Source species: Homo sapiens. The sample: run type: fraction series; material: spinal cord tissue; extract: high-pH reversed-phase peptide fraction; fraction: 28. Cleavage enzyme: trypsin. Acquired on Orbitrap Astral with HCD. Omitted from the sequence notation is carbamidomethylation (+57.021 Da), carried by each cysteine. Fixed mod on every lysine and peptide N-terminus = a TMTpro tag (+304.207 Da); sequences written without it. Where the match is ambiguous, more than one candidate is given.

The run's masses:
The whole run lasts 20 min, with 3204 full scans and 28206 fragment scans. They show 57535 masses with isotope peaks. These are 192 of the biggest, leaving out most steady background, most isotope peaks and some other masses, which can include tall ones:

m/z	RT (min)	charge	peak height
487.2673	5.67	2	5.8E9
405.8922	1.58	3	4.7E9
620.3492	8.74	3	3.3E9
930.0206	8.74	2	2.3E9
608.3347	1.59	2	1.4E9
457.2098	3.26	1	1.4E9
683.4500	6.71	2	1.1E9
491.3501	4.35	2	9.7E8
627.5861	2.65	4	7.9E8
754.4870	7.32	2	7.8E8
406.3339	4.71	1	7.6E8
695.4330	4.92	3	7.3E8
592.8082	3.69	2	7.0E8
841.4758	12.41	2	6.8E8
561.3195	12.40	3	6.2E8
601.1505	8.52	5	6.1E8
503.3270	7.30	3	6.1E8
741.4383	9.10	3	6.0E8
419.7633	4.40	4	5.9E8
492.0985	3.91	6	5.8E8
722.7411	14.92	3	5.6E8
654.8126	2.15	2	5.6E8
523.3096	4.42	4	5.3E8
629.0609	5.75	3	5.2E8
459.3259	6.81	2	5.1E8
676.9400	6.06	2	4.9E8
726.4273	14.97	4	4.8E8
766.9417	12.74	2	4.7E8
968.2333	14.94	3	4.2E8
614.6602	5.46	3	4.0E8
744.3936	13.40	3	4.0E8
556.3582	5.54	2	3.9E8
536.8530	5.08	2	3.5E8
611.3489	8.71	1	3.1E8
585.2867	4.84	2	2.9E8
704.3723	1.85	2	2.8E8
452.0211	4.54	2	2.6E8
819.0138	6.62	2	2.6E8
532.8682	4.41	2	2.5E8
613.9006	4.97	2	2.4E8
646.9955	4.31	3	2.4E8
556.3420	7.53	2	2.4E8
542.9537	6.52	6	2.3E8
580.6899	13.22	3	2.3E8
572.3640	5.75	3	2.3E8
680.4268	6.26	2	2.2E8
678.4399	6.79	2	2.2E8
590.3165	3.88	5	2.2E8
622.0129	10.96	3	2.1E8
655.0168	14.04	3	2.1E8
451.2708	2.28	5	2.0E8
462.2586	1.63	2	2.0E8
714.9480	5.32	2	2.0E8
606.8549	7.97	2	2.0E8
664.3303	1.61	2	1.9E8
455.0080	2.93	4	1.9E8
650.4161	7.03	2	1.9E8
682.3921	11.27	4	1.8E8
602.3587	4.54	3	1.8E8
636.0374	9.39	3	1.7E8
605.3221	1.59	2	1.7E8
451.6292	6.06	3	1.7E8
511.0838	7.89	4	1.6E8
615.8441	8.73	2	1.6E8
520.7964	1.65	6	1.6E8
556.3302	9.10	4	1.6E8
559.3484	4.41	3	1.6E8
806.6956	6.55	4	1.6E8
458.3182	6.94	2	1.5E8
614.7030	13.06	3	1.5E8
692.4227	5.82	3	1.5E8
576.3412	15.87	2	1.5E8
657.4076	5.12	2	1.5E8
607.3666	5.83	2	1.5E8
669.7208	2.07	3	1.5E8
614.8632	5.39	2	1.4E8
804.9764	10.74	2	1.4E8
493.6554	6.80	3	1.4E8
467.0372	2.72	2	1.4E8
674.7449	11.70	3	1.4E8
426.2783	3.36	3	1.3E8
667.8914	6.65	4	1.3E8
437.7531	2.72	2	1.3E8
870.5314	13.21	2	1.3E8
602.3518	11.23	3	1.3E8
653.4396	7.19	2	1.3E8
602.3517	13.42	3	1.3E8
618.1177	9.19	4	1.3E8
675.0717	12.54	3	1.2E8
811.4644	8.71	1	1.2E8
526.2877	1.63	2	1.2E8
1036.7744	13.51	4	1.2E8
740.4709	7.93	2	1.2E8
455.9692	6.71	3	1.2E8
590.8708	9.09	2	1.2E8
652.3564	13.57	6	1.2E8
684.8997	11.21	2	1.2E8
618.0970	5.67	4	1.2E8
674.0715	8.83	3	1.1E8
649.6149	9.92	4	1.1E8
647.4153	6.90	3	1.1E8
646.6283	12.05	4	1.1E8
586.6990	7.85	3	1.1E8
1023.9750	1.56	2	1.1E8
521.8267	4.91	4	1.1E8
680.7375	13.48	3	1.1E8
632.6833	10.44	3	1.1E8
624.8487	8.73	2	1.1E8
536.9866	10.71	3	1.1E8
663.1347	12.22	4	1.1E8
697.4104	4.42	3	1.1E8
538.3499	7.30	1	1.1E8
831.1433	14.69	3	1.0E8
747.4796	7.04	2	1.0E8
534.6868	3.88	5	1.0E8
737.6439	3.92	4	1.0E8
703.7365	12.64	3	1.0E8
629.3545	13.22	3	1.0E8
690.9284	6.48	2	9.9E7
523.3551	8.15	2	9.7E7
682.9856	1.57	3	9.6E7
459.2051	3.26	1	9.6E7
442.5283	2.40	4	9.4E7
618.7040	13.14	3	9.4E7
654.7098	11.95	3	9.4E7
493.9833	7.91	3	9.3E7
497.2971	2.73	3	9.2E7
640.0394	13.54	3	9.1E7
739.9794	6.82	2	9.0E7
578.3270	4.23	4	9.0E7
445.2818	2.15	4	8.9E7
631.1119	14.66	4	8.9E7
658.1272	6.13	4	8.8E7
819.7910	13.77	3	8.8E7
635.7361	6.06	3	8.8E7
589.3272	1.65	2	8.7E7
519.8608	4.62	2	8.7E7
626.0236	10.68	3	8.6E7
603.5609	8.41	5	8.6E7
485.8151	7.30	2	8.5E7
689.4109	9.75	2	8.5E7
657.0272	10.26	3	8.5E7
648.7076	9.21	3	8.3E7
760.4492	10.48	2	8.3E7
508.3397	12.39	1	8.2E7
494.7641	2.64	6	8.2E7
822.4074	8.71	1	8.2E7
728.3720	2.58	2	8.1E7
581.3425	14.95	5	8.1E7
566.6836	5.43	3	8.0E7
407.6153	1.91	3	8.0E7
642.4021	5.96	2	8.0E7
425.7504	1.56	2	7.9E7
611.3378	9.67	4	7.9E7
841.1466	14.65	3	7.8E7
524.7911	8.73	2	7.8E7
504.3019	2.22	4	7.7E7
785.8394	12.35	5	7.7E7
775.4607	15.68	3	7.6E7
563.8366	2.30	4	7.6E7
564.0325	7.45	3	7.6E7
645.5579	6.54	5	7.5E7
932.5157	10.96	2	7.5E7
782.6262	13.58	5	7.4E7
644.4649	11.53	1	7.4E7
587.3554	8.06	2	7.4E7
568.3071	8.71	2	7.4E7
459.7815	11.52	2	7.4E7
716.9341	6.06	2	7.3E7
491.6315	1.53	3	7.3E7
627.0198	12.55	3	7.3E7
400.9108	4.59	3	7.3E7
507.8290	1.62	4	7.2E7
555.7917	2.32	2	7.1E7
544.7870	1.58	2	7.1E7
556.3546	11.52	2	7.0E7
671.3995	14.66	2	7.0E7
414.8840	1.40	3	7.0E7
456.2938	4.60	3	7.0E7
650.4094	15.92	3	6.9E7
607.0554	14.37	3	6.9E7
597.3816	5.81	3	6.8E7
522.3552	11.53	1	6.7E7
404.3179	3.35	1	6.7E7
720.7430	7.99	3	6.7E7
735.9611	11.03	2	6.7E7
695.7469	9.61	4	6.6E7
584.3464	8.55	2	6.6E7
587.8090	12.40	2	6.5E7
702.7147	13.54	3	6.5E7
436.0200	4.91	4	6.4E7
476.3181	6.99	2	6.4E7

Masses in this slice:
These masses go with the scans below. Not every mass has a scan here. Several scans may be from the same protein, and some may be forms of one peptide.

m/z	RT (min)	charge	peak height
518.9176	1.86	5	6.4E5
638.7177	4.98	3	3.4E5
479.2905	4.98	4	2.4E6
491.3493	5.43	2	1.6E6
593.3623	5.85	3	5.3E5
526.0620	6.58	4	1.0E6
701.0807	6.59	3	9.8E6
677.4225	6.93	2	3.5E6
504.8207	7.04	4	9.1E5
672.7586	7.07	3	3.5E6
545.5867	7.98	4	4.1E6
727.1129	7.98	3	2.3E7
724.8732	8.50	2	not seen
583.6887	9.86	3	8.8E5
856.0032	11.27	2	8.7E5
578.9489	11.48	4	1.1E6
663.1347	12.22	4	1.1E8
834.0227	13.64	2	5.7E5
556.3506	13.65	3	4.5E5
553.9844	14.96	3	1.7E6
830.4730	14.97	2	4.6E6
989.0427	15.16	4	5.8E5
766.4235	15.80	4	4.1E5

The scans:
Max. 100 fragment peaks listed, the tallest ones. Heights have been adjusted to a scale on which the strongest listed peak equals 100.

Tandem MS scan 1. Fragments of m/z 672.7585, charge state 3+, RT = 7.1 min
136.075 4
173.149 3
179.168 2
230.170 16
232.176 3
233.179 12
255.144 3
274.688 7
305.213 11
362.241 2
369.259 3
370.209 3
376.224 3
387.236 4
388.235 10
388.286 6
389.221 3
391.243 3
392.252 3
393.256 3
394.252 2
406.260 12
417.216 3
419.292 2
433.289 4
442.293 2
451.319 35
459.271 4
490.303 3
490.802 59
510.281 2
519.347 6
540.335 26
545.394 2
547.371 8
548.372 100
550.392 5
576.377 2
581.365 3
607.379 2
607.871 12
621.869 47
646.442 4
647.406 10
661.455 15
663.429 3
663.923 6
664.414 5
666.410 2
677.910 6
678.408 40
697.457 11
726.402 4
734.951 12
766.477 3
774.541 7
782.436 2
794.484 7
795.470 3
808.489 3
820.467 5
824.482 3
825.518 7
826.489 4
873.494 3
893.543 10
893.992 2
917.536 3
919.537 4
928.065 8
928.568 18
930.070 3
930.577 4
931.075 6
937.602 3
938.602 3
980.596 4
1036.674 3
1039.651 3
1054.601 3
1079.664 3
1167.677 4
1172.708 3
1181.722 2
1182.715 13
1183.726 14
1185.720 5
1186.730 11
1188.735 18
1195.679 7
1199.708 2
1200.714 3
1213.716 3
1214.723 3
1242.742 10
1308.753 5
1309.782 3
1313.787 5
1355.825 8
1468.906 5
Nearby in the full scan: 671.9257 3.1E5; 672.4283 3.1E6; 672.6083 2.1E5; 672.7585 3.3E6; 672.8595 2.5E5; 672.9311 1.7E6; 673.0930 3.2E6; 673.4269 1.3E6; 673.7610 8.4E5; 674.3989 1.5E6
First choice: KQDVYLLPK
Reliability: 99%
Competing matches: nothing close
Labelled peaks:
136.075: imm. Y
274.688: y2 2+
305.213: intact tag
369.259: b1 2+
376.224: int. VYL
433.289: b2 2+
451.319: y1
490.802: b3 2+
540.335: b4 2+
548.372: y2
621.869: b5 2+
661.455: y3
678.408: b6 2+
734.951: b7 2+
774.541: y4
937.602: y5
980.596: b3
1036.674: y6
1079.664: b4
1242.742: b5
1355.825: b6
1468.906: b7

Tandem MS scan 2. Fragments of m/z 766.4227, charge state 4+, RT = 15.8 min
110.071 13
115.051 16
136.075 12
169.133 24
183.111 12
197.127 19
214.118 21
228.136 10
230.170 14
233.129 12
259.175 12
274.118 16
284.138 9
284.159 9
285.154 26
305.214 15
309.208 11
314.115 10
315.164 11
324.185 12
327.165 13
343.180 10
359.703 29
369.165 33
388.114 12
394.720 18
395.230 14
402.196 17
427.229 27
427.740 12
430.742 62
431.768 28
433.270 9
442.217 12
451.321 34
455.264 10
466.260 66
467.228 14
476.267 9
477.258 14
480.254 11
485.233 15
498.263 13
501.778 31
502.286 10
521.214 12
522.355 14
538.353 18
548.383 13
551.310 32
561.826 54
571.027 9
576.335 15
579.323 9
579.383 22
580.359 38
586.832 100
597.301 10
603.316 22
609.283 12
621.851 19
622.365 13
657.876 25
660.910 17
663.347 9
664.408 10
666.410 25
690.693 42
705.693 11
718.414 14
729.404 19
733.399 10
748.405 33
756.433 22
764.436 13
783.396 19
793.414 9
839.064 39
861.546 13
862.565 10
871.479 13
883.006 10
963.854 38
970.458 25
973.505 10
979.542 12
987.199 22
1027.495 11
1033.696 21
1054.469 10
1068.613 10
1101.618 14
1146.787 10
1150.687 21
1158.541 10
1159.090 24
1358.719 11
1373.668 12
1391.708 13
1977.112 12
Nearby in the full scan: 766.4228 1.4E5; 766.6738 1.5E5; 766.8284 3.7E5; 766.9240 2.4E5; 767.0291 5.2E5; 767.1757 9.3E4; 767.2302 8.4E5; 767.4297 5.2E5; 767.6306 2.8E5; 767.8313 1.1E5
First choice: EAAAAAAAAVAAAAAAAAAAEPYPVSGAK
Reliability: 90%
Competing matches: nothing close
Labelled peaks:
136.075: imm. Y
305.214: intact tag
431.768: y6 2+
451.321: y1
522.355: y2
561.826: y8 2+
576.335: b3
579.383: y3
666.410: y4
718.414: b5
1101.618: b10

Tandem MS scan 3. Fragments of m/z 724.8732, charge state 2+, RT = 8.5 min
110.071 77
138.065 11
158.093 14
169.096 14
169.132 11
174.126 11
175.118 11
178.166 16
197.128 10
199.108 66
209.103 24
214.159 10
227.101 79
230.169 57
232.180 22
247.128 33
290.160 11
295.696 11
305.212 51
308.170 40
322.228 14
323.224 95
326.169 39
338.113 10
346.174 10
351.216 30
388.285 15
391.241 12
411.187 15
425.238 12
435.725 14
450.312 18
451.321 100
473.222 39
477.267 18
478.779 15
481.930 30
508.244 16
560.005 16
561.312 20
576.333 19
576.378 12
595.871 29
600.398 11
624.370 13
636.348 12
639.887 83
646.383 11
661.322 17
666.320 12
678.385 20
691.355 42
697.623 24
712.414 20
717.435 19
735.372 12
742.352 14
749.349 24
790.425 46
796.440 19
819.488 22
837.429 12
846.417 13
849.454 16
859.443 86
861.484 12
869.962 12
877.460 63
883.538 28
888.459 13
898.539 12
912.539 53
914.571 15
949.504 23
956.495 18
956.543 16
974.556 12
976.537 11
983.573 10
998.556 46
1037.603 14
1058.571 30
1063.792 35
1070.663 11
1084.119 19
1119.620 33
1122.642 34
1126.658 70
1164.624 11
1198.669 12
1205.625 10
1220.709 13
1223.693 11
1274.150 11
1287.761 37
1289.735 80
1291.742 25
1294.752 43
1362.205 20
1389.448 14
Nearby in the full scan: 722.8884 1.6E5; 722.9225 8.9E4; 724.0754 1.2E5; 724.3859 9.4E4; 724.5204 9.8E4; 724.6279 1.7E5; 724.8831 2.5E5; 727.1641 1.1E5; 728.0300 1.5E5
First choice: GDVDVSVPEVE
Reliability: 75%
Competing matches: something unlisted (prob. 25%)
Labelled peaks:
247.128: y2
305.212: intact tag
473.222: y4
477.267: b2
576.333: b3
691.355: b4
790.425: b5
859.443: b6-H2O
877.460: b6
976.537: b7

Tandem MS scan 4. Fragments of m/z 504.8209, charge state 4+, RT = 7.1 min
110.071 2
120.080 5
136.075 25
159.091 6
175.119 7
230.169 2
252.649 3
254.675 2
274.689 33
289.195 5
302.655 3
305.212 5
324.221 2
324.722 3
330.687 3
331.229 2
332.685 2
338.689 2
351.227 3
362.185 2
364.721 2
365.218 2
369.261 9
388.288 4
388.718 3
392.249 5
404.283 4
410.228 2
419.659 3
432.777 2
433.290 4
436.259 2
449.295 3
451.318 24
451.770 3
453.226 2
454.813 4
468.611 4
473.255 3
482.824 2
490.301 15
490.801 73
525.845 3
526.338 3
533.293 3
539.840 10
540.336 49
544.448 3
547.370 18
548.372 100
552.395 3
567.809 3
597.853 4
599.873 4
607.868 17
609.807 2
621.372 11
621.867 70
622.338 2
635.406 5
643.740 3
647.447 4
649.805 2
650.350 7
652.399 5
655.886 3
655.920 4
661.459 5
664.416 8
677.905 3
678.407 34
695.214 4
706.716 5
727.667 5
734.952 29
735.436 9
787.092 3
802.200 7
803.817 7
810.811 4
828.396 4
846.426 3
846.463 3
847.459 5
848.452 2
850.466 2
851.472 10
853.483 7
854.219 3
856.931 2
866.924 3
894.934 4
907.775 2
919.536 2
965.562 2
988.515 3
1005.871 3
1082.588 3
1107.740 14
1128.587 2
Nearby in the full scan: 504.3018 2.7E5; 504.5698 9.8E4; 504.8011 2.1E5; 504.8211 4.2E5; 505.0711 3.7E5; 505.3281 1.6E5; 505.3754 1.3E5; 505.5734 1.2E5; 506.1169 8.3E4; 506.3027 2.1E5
The same neutral mass as scan 1, in a different charge state and at about the same time. The peaks in common include scan 1's b4 2+, b5 2+, b6 2+, b7 2+, y1, y2, y2 2+ and y3.
First choice: KQDVYLLPK
Reliability: 99%
Competing matches: nothing close
Labelled peaks:
136.075: imm. Y
274.689: y2 2+
305.212: intact tag
331.229: y3 2+
369.261: b1 2+
433.290: b2 2+
451.318: y1
490.801: b3 2+
540.336: b4 2+
548.372: y2
621.867: b5 2+
661.459: y3
678.407: b6 2+
734.952: b7 2+

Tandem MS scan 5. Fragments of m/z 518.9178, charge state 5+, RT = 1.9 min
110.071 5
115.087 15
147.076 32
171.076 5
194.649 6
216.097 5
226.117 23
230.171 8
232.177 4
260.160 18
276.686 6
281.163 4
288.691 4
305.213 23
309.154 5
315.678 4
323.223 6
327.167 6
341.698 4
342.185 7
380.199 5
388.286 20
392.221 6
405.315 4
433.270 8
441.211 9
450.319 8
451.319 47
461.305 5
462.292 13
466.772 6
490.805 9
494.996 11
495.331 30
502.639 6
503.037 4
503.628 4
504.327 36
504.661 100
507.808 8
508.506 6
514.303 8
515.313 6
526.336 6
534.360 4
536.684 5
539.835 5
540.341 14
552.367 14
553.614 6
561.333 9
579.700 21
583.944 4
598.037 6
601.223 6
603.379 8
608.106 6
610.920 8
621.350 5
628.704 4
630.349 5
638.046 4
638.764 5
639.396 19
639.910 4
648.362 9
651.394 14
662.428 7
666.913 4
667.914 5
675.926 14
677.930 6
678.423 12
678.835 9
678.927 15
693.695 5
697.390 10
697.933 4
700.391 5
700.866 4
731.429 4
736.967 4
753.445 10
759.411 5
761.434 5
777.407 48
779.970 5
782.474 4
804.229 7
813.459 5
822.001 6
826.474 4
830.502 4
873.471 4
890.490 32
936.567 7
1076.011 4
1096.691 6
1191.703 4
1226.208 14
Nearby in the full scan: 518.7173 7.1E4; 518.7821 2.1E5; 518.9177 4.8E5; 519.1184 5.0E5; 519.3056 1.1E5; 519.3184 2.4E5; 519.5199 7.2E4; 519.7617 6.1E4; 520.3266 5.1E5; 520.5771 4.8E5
First choice: KADGVKPQTNSTK
Reliability: 99%
Competing matches: nothing close
Labelled peaks:
276.686: y2 2+
305.213: intact tag
309.154: int. PQT-H2O
327.167: int. PQT
441.211: int. PQTN
451.319: y1
462.292: b3 2+
490.805: b4 2+
504.661: b6 3+
515.313: parent-H2O 5+
534.360: y2-H2O
540.341: b5 2+
552.367: y2
579.700: b8 3+
639.396: y3
651.394: b10 3+
753.445: y4

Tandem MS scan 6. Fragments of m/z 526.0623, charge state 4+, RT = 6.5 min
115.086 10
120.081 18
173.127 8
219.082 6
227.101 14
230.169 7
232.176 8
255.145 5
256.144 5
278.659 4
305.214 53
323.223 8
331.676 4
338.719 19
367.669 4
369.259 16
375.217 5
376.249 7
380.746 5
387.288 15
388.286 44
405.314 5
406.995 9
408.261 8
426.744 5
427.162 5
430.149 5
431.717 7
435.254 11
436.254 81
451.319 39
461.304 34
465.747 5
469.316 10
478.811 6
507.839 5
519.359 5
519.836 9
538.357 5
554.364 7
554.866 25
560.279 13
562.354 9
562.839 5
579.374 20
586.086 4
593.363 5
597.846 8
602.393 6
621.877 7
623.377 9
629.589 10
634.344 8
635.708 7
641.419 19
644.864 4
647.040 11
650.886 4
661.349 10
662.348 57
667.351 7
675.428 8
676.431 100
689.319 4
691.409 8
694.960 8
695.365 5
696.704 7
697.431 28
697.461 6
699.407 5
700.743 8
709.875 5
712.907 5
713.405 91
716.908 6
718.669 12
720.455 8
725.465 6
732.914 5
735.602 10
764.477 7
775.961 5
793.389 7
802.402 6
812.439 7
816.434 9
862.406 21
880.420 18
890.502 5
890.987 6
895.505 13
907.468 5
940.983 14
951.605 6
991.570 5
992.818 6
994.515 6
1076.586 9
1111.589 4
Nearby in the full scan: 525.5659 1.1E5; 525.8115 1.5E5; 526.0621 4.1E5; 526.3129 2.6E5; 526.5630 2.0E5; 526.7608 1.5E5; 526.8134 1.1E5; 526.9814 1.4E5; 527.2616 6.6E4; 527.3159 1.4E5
First choice: MPEMSIKPQK
Reliability: 99%
Competing matches: nothing close
Labelled peaks:
227.101: int. PE
305.214: intact tag
338.719: y3 2+
408.261: a1
436.254: b1
451.319: y1
554.866: y4 2+
562.354: y2-NH3
579.374: y2
662.348: b3
676.431: y3
713.405: b7 2+
775.961: y8-H2O 2+
793.389: b4
862.406: b5-H2O
880.420: b5

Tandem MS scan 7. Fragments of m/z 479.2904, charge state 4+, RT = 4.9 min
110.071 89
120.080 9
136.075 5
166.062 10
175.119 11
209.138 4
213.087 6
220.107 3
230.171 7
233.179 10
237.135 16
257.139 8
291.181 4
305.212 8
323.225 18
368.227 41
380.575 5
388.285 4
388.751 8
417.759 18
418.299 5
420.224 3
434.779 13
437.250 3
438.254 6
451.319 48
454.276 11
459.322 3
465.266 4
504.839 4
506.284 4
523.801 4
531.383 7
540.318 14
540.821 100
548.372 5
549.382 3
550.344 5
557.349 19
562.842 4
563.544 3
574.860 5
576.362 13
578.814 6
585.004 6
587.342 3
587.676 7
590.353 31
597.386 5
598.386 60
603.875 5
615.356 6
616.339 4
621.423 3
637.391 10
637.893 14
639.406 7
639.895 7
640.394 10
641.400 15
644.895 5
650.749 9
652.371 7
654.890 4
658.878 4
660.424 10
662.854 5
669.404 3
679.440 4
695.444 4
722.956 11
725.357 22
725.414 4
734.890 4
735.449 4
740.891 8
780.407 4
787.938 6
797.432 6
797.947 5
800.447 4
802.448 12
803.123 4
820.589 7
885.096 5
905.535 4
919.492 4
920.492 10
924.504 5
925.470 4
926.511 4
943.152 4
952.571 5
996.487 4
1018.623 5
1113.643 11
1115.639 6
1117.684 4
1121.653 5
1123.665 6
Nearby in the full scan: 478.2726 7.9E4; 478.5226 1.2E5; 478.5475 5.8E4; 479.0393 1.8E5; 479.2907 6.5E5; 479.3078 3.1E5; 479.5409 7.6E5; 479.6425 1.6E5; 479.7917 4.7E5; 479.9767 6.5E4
First choice: KMPDVHFK
Reliability: 98%
Competing matches: nothing close
Labelled peaks:
110.071: imm. H
120.080: imm. F
209.138: int. VH-CO
213.087: int. PD
237.135: int. VH
291.181: y2-NH3 2+
305.212: intact tag
368.227: y3 2+
417.759: y4 2+
434.779: b2 2+
451.319: y1
523.801: y6 2+
540.821: b4 2+
590.353: b5 2+
598.386: y2
658.878: b6 2+
735.449: y3

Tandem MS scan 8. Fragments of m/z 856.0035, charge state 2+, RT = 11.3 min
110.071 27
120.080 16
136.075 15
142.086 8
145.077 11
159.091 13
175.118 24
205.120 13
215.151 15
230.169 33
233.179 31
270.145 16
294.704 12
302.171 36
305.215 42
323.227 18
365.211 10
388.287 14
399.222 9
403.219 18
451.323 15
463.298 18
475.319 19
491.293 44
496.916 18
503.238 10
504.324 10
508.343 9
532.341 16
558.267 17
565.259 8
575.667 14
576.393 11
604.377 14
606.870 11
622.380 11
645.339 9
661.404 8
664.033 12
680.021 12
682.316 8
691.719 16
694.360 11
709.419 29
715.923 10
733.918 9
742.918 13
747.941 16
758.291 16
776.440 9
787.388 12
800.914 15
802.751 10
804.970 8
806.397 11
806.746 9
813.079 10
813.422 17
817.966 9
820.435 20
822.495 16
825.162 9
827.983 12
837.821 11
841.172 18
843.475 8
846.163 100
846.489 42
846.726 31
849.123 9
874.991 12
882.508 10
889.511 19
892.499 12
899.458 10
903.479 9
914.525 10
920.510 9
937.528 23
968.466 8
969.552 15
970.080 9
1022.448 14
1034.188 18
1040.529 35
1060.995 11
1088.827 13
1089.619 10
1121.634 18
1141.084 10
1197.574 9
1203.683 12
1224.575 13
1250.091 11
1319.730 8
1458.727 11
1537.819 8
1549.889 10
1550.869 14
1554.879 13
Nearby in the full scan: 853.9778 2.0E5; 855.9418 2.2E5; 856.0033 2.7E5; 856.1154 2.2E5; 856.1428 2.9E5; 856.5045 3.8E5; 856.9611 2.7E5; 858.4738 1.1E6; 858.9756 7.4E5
First choice: WIGLDLSNGK
Reliability: 99%
Competing matches: nothing close
Labelled peaks:
159.091: imm. W
305.215: intact tag
451.323: y1
463.298: a1
491.293: b1
508.343: y2
576.393: a2
604.377: b2
622.380: y3
661.404: b3
709.419: y4
822.495: y5
889.511: b5
920.510: y6-NH3
937.528: y6
1089.619: b7
1203.683: b8

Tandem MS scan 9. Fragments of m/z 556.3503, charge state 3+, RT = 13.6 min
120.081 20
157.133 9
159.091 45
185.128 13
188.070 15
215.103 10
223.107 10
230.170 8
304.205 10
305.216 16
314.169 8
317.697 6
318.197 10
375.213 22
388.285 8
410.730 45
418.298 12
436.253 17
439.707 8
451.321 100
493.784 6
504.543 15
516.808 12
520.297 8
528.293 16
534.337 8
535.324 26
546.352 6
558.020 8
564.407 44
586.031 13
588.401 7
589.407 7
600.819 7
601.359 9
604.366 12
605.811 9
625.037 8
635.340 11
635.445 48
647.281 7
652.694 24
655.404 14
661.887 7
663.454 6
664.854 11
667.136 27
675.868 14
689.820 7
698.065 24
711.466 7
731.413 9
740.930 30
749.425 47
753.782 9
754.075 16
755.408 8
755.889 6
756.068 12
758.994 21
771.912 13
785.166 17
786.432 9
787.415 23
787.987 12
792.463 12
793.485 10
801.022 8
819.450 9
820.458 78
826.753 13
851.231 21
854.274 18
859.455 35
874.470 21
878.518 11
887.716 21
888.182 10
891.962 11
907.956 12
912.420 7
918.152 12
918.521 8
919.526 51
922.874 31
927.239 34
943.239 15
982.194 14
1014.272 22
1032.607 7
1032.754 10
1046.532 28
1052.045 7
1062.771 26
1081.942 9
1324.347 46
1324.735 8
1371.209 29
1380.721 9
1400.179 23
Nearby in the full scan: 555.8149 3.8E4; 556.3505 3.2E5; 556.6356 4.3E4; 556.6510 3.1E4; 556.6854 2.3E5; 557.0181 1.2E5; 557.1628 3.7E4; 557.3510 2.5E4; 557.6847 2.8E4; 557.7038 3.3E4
First choice: MVVDAVLAIK
Reliability: 99%
Competing matches: nothing close
Labelled peaks:
305.216: intact tag
314.169: int. VVD
436.253: b1
451.321: y1
535.324: b2
564.407: y2
635.445: y3
731.413: b4-H2O
749.425: b4
792.463: a5
820.458: b5
919.526: b6
1032.607: b7

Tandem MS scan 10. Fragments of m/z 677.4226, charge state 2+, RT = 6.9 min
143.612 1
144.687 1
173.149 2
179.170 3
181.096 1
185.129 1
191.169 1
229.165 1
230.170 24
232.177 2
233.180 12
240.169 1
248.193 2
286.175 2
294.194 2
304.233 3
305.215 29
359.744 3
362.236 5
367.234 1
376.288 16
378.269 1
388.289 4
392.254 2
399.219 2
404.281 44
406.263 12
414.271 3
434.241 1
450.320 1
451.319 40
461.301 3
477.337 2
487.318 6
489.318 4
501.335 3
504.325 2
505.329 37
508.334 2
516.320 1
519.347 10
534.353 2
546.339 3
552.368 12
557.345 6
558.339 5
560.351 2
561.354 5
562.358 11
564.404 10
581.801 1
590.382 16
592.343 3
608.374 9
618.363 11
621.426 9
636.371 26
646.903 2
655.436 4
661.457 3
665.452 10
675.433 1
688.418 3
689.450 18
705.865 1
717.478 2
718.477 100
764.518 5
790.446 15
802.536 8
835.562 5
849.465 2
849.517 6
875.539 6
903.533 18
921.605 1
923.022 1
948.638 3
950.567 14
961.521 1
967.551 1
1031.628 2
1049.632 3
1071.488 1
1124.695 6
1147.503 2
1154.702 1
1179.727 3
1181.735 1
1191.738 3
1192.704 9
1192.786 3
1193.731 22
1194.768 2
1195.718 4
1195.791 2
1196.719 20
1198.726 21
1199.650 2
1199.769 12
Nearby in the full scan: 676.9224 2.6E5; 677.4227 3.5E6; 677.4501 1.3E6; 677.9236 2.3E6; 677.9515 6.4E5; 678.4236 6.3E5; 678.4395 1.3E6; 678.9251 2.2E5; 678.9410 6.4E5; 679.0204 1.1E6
First choice: VTMPGIK
Reliability: 99%
Competing matches: nothing close
Labelled peaks:
305.215: intact tag
359.744: y4 2+
376.288: a1
404.281: b1
451.319: y1
477.337: a2
487.318: b2-H2O
505.329: b2
564.404: y2
608.374: a3
618.363: b3-H2O
621.426: y3
636.371: b3
718.477: y4
790.446: b5
849.517: y5
875.539: a6
903.533: b6
950.567: y6

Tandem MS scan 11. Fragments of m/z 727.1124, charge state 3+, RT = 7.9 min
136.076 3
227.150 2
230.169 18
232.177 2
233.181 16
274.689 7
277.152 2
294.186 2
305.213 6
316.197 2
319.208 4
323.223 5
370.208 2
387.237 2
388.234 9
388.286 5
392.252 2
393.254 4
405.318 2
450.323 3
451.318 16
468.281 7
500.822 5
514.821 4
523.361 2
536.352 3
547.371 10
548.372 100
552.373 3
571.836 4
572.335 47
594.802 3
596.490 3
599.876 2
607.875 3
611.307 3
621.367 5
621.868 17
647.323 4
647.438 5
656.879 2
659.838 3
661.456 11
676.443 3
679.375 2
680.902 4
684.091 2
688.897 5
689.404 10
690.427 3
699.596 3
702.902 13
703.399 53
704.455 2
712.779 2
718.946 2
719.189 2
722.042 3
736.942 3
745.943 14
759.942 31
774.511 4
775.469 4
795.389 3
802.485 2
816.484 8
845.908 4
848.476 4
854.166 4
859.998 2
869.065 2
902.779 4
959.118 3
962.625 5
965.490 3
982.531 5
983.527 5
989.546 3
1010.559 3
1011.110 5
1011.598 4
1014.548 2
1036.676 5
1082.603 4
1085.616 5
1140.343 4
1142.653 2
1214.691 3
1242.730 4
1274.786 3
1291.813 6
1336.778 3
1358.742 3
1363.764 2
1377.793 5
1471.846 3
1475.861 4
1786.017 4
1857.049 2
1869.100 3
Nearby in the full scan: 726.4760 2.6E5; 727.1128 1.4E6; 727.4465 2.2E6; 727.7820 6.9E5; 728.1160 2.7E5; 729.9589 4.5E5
Relative to scan 4, the neutral mass is about 163.06 Da heavier. Recurring here: that scan's y1, y2, y2 2+ and y3. Moved by the same mass, divided by the ion's charge: scan 4's b2 2+ to 514.821 (b3 2+ here), b3 2+ to 572.335 (b4 2+ here), b4 2+ to 621.868 (b5 2+ here), b5 2+ to 703.399 (b6 2+ here), b6 2+ to 759.942 (b7 2+ here).
First choice: YKQDVYLLPK
Reliability: 99%
Competing matches: nothing close
Labelled peaks:
136.076: imm. Y
274.689: y2 2+
277.152: int. YL
305.213: intact tag
451.318: y1
468.281: b1
514.821: b3 2+
548.372: y2
572.335: b4 2+
621.868: b5 2+
661.456: y3
703.399: b6 2+
759.942: b7 2+
816.484: b8 2+
1036.676: y6
1242.730: b5

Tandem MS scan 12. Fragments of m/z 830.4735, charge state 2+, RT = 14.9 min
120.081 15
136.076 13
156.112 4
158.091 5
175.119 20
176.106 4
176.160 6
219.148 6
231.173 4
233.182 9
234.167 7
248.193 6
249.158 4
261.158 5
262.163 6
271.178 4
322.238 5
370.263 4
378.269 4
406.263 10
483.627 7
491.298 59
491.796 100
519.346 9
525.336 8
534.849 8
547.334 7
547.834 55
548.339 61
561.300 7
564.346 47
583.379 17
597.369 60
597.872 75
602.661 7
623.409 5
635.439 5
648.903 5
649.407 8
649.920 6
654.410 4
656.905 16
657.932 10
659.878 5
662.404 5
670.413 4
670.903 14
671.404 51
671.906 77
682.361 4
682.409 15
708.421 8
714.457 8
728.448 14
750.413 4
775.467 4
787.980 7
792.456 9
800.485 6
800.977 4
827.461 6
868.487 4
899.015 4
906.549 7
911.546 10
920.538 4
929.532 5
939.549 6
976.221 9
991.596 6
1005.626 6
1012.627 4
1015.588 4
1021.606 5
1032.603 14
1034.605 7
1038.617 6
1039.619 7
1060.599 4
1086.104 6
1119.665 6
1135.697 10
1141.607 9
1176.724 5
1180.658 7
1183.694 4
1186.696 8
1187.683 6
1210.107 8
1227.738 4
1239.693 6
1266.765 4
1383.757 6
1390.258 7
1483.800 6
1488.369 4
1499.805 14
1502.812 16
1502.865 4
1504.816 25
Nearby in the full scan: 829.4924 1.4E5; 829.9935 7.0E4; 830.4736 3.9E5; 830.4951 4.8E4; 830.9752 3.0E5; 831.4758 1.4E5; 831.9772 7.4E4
First choice: TIYWIDYIIR
Reliability: 90%
Competing matches: nothing close
Labelled peaks:
136.076: imm. Y
158.091: y1-NH3
175.119: y1
271.178: y2-NH3
378.269: a1
406.263: b1
519.346: b2
564.346: y4
654.410: a3
682.409: b3
792.456: y6
868.487: b4
1141.607: y8

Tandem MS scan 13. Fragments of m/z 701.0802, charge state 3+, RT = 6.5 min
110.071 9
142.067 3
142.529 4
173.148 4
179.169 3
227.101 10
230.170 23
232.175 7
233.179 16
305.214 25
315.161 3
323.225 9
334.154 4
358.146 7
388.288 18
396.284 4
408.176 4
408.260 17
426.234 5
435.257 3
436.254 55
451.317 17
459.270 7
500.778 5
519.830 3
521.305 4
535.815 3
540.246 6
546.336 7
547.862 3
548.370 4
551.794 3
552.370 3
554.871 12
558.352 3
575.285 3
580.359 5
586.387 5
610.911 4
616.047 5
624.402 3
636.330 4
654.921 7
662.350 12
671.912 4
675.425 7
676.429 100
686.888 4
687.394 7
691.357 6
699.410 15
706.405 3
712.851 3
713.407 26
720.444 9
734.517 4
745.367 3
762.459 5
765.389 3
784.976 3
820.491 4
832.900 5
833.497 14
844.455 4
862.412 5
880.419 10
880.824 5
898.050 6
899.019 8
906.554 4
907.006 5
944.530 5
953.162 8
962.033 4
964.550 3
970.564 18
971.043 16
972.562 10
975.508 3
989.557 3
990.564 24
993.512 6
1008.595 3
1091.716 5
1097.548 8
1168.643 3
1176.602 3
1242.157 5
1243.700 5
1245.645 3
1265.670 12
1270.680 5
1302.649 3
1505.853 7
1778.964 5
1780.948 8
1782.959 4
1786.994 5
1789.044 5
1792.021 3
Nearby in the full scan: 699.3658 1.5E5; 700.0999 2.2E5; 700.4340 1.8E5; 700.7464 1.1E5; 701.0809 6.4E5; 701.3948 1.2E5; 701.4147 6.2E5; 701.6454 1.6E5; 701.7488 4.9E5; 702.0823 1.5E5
The same neutral mass as scan 6, in a different charge state and at about the same time. Shared peaks include that scan's b1, b3, b5, b7 2+, y1, y3 and y4 2+.
First choice: MPEMSIKPQK
Reliability: 99%
Competing matches: nothing close
Labelled peaks:
305.214: intact tag
408.260: a1
436.254: b1
451.317: y1
554.871: y4 2+
654.921: y6 2+
662.350: b3
676.429: y3
713.407: b7 2+
720.444: y7 2+
784.976: y8 2+
833.497: y9 2+
862.412: b5-H2O
880.419: b5
975.508: b6-H2O
990.564: int. PEMSIK
993.512: b6
1091.716: y4-NH3
1505.853: b8-NH3

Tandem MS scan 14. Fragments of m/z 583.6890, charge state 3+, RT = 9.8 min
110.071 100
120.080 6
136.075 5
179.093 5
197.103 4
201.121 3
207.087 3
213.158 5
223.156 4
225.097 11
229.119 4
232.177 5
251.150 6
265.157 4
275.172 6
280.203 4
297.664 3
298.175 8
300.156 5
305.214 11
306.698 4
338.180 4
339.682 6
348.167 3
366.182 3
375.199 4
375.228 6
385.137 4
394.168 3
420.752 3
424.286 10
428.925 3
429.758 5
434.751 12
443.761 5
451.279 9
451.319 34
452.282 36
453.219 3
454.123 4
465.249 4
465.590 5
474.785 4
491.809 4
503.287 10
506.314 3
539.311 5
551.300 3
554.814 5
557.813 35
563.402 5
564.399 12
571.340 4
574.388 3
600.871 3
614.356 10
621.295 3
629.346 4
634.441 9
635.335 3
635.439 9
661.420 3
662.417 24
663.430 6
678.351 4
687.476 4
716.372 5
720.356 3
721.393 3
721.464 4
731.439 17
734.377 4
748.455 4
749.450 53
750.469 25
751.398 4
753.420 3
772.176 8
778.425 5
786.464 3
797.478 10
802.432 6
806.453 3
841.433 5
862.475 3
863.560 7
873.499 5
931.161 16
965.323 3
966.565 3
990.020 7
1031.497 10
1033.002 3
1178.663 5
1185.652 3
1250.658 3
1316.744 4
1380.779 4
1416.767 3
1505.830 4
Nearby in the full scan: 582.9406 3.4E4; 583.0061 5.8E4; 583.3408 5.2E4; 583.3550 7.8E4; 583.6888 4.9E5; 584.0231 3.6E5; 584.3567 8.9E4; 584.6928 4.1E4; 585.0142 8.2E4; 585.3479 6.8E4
First choice: FPLSHLDALK
Reliability: 99%
Competing matches: nothing close
Labelled peaks:
110.071: imm. H
120.080: imm. F
197.103: int. SH-CO
201.121: int. LS
207.087: int. SH-H2O
223.156: int. HL-CO
225.097: int. SH
229.119: int. LD
251.150: int. HL
298.175: int. PLS
300.156: int. LDA
305.214: intact tag
338.180: int. LSH
424.286: a1
434.751: b5-H2O 2+
443.761: b5 2+
451.319: y1
452.282: b1
491.809: y6-H2O 2+
557.813: b7 2+
564.399: y2
600.871: y8 2+
635.439: y3
662.417: b3
731.439: b4-H2O
749.450: b4
750.469: y4
863.560: y5
1185.652: b8

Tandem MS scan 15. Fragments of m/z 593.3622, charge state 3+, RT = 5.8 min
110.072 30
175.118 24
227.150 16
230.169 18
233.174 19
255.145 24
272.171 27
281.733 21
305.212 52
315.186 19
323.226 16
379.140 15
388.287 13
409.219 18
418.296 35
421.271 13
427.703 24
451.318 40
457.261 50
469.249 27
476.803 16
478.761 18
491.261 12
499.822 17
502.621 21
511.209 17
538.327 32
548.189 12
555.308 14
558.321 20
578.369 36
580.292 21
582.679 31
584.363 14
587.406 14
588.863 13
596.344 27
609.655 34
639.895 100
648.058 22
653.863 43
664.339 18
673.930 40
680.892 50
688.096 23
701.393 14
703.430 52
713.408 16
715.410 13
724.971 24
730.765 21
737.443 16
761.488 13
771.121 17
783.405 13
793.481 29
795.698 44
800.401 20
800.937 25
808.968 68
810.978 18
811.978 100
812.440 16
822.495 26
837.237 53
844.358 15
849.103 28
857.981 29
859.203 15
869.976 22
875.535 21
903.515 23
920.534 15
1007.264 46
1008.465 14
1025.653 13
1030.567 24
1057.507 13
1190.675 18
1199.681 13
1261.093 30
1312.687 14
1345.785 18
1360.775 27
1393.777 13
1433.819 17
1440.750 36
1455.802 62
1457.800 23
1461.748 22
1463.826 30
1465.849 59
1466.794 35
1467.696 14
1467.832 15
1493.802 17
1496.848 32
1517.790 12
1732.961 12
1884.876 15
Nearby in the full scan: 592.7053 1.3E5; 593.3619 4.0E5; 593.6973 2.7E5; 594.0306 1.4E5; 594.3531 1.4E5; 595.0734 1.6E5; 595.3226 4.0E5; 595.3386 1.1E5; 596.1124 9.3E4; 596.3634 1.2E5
First choice: IGLDLSNGKPR
Reliability: 85%
Competing matches: something unlisted (prob. 15%)
Labelled peaks:
175.118: y1
255.145: y2-NH3
272.171: y2
305.212: intact tag
418.296: b1
538.327: y7 2+
680.892: y10 2+
703.430: b4
761.488: y4
793.481: b10-H2O 2+
875.535: y5
1190.675: y8
1360.775: y10

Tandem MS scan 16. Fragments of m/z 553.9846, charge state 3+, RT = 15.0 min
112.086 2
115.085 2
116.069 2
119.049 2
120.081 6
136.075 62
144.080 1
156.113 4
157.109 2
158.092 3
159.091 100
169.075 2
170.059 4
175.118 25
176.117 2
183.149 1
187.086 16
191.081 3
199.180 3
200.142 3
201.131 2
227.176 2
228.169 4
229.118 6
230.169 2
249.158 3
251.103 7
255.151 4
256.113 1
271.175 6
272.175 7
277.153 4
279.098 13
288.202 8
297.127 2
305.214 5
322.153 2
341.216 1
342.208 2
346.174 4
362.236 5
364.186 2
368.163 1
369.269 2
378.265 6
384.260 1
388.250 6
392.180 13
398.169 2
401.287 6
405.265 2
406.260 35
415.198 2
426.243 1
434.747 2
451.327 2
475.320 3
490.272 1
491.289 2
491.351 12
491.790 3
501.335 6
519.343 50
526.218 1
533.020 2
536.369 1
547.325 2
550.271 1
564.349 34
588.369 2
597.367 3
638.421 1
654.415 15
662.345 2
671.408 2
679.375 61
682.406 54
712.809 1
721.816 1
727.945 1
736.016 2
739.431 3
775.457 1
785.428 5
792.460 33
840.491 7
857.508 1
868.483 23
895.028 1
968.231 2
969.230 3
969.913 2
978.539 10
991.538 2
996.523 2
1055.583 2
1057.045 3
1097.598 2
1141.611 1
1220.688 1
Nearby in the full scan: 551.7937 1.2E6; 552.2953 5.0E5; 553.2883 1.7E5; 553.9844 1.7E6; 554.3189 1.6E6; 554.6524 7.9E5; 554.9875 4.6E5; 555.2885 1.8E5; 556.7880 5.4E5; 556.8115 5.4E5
The same neutral mass as scan 12, in a different charge state and at about the same time. The peaks in common include that scan's b1, b2, b3, b4, y1, y4, y6 and y8.
First choice: TIYWIDYIIR
Reliability: 99%
Competing matches: nothing close
Labelled peaks:
112.086: imm. R-NH3
136.075: imm. Y
157.109: y1-H2O
158.092: y1-NH3
159.091: imm. W
175.118: y1
199.180: int. II-CO
227.176: int. II
229.118: int. ID
249.158: int. IY-CO
251.103: int. DY-CO
271.175: y2-NH3
277.153: int. IY
279.098: int. DY
288.202: y2
305.214: intact tag
378.265: a1
384.260: y3-NH3
392.180: int. IDY
401.287: y3
406.260: b1
415.198: int. WID
491.351: a2
501.335: b2-H2O
519.343: b2
547.325: y4-NH3
564.349: y4
654.415: a3
662.345: y5-NH3
679.375: y5
682.406: b3
792.460: y6
840.491: a4
868.483: b4
978.539: y7
1141.611: y8

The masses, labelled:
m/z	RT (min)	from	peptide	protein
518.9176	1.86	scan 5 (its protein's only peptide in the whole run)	KADGVKPQTNSTK	CAMK2B (rests on one peptide)
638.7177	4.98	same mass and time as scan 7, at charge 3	KMPDVHFK	AHNAK
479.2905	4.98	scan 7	KMPDVHFK	AHNAK
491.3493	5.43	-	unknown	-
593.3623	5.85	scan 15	IGLDLSNGKPR	TCP1
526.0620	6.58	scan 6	MPEMSIKPQK	AHNAK
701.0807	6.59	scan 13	MPEMSIKPQK	AHNAK
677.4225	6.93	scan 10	VTMPGIK	AHNAK
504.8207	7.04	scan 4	KQDVYLLPK	AHCYL1 (or a close relative)
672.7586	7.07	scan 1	KQDVYLLPK	AHCYL1 (or a close relative)
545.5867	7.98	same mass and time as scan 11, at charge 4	YKQDVYLLPK	AHCYL1 (or a close relative)
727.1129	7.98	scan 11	YKQDVYLLPK	AHCYL1 (or a close relative)
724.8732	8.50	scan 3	GDVDVSVPEVE (uncertain)	AHNAK, if the peptide is right
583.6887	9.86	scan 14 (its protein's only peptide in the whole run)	FPLSHLDALK	RIOX2 (rests on one peptide)
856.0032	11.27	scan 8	WIGLDLSNGK	TCP1
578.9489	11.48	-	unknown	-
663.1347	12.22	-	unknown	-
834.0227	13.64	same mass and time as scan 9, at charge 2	MVVDAVLAIK	TCP1
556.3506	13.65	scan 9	MVVDAVLAIK	TCP1
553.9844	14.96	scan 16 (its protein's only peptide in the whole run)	TIYWIDYIIR	UGT8 (rests on one peptide)
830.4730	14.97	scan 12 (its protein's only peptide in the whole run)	TIYWIDYIIR	UGT8 (rests on one peptide)
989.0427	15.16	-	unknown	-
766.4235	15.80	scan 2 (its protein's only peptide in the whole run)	EAAAAAAAAVAAAAAAAAAAEPYPVSGAK	ALKBH5 (rests on one peptide)

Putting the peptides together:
- Scans 1, 4 and 11: 2 peptides of S-adenosylhomocysteine hydrolase-like protein 1 (AHCYL1, O43865). These scans cover residues 477-486 of its 530 residues. Each could also come from a close relative.
- Scans 6, 7, 10 and 13: 3 peptides of Neuroblast differentiation-associated protein AHNAK (AHNAK, Q09666). These scans cover residues 246-252, 1441-1450 and 4508-4515 of its 5890 residues. Scan 3 may belong here too.
- Scans 8, 9 and 15: 3 peptides of T-complex protein 1 subunit alpha (TCP1, P17987). These scans cover residues 171-180 and 485-496 of its 556 residues.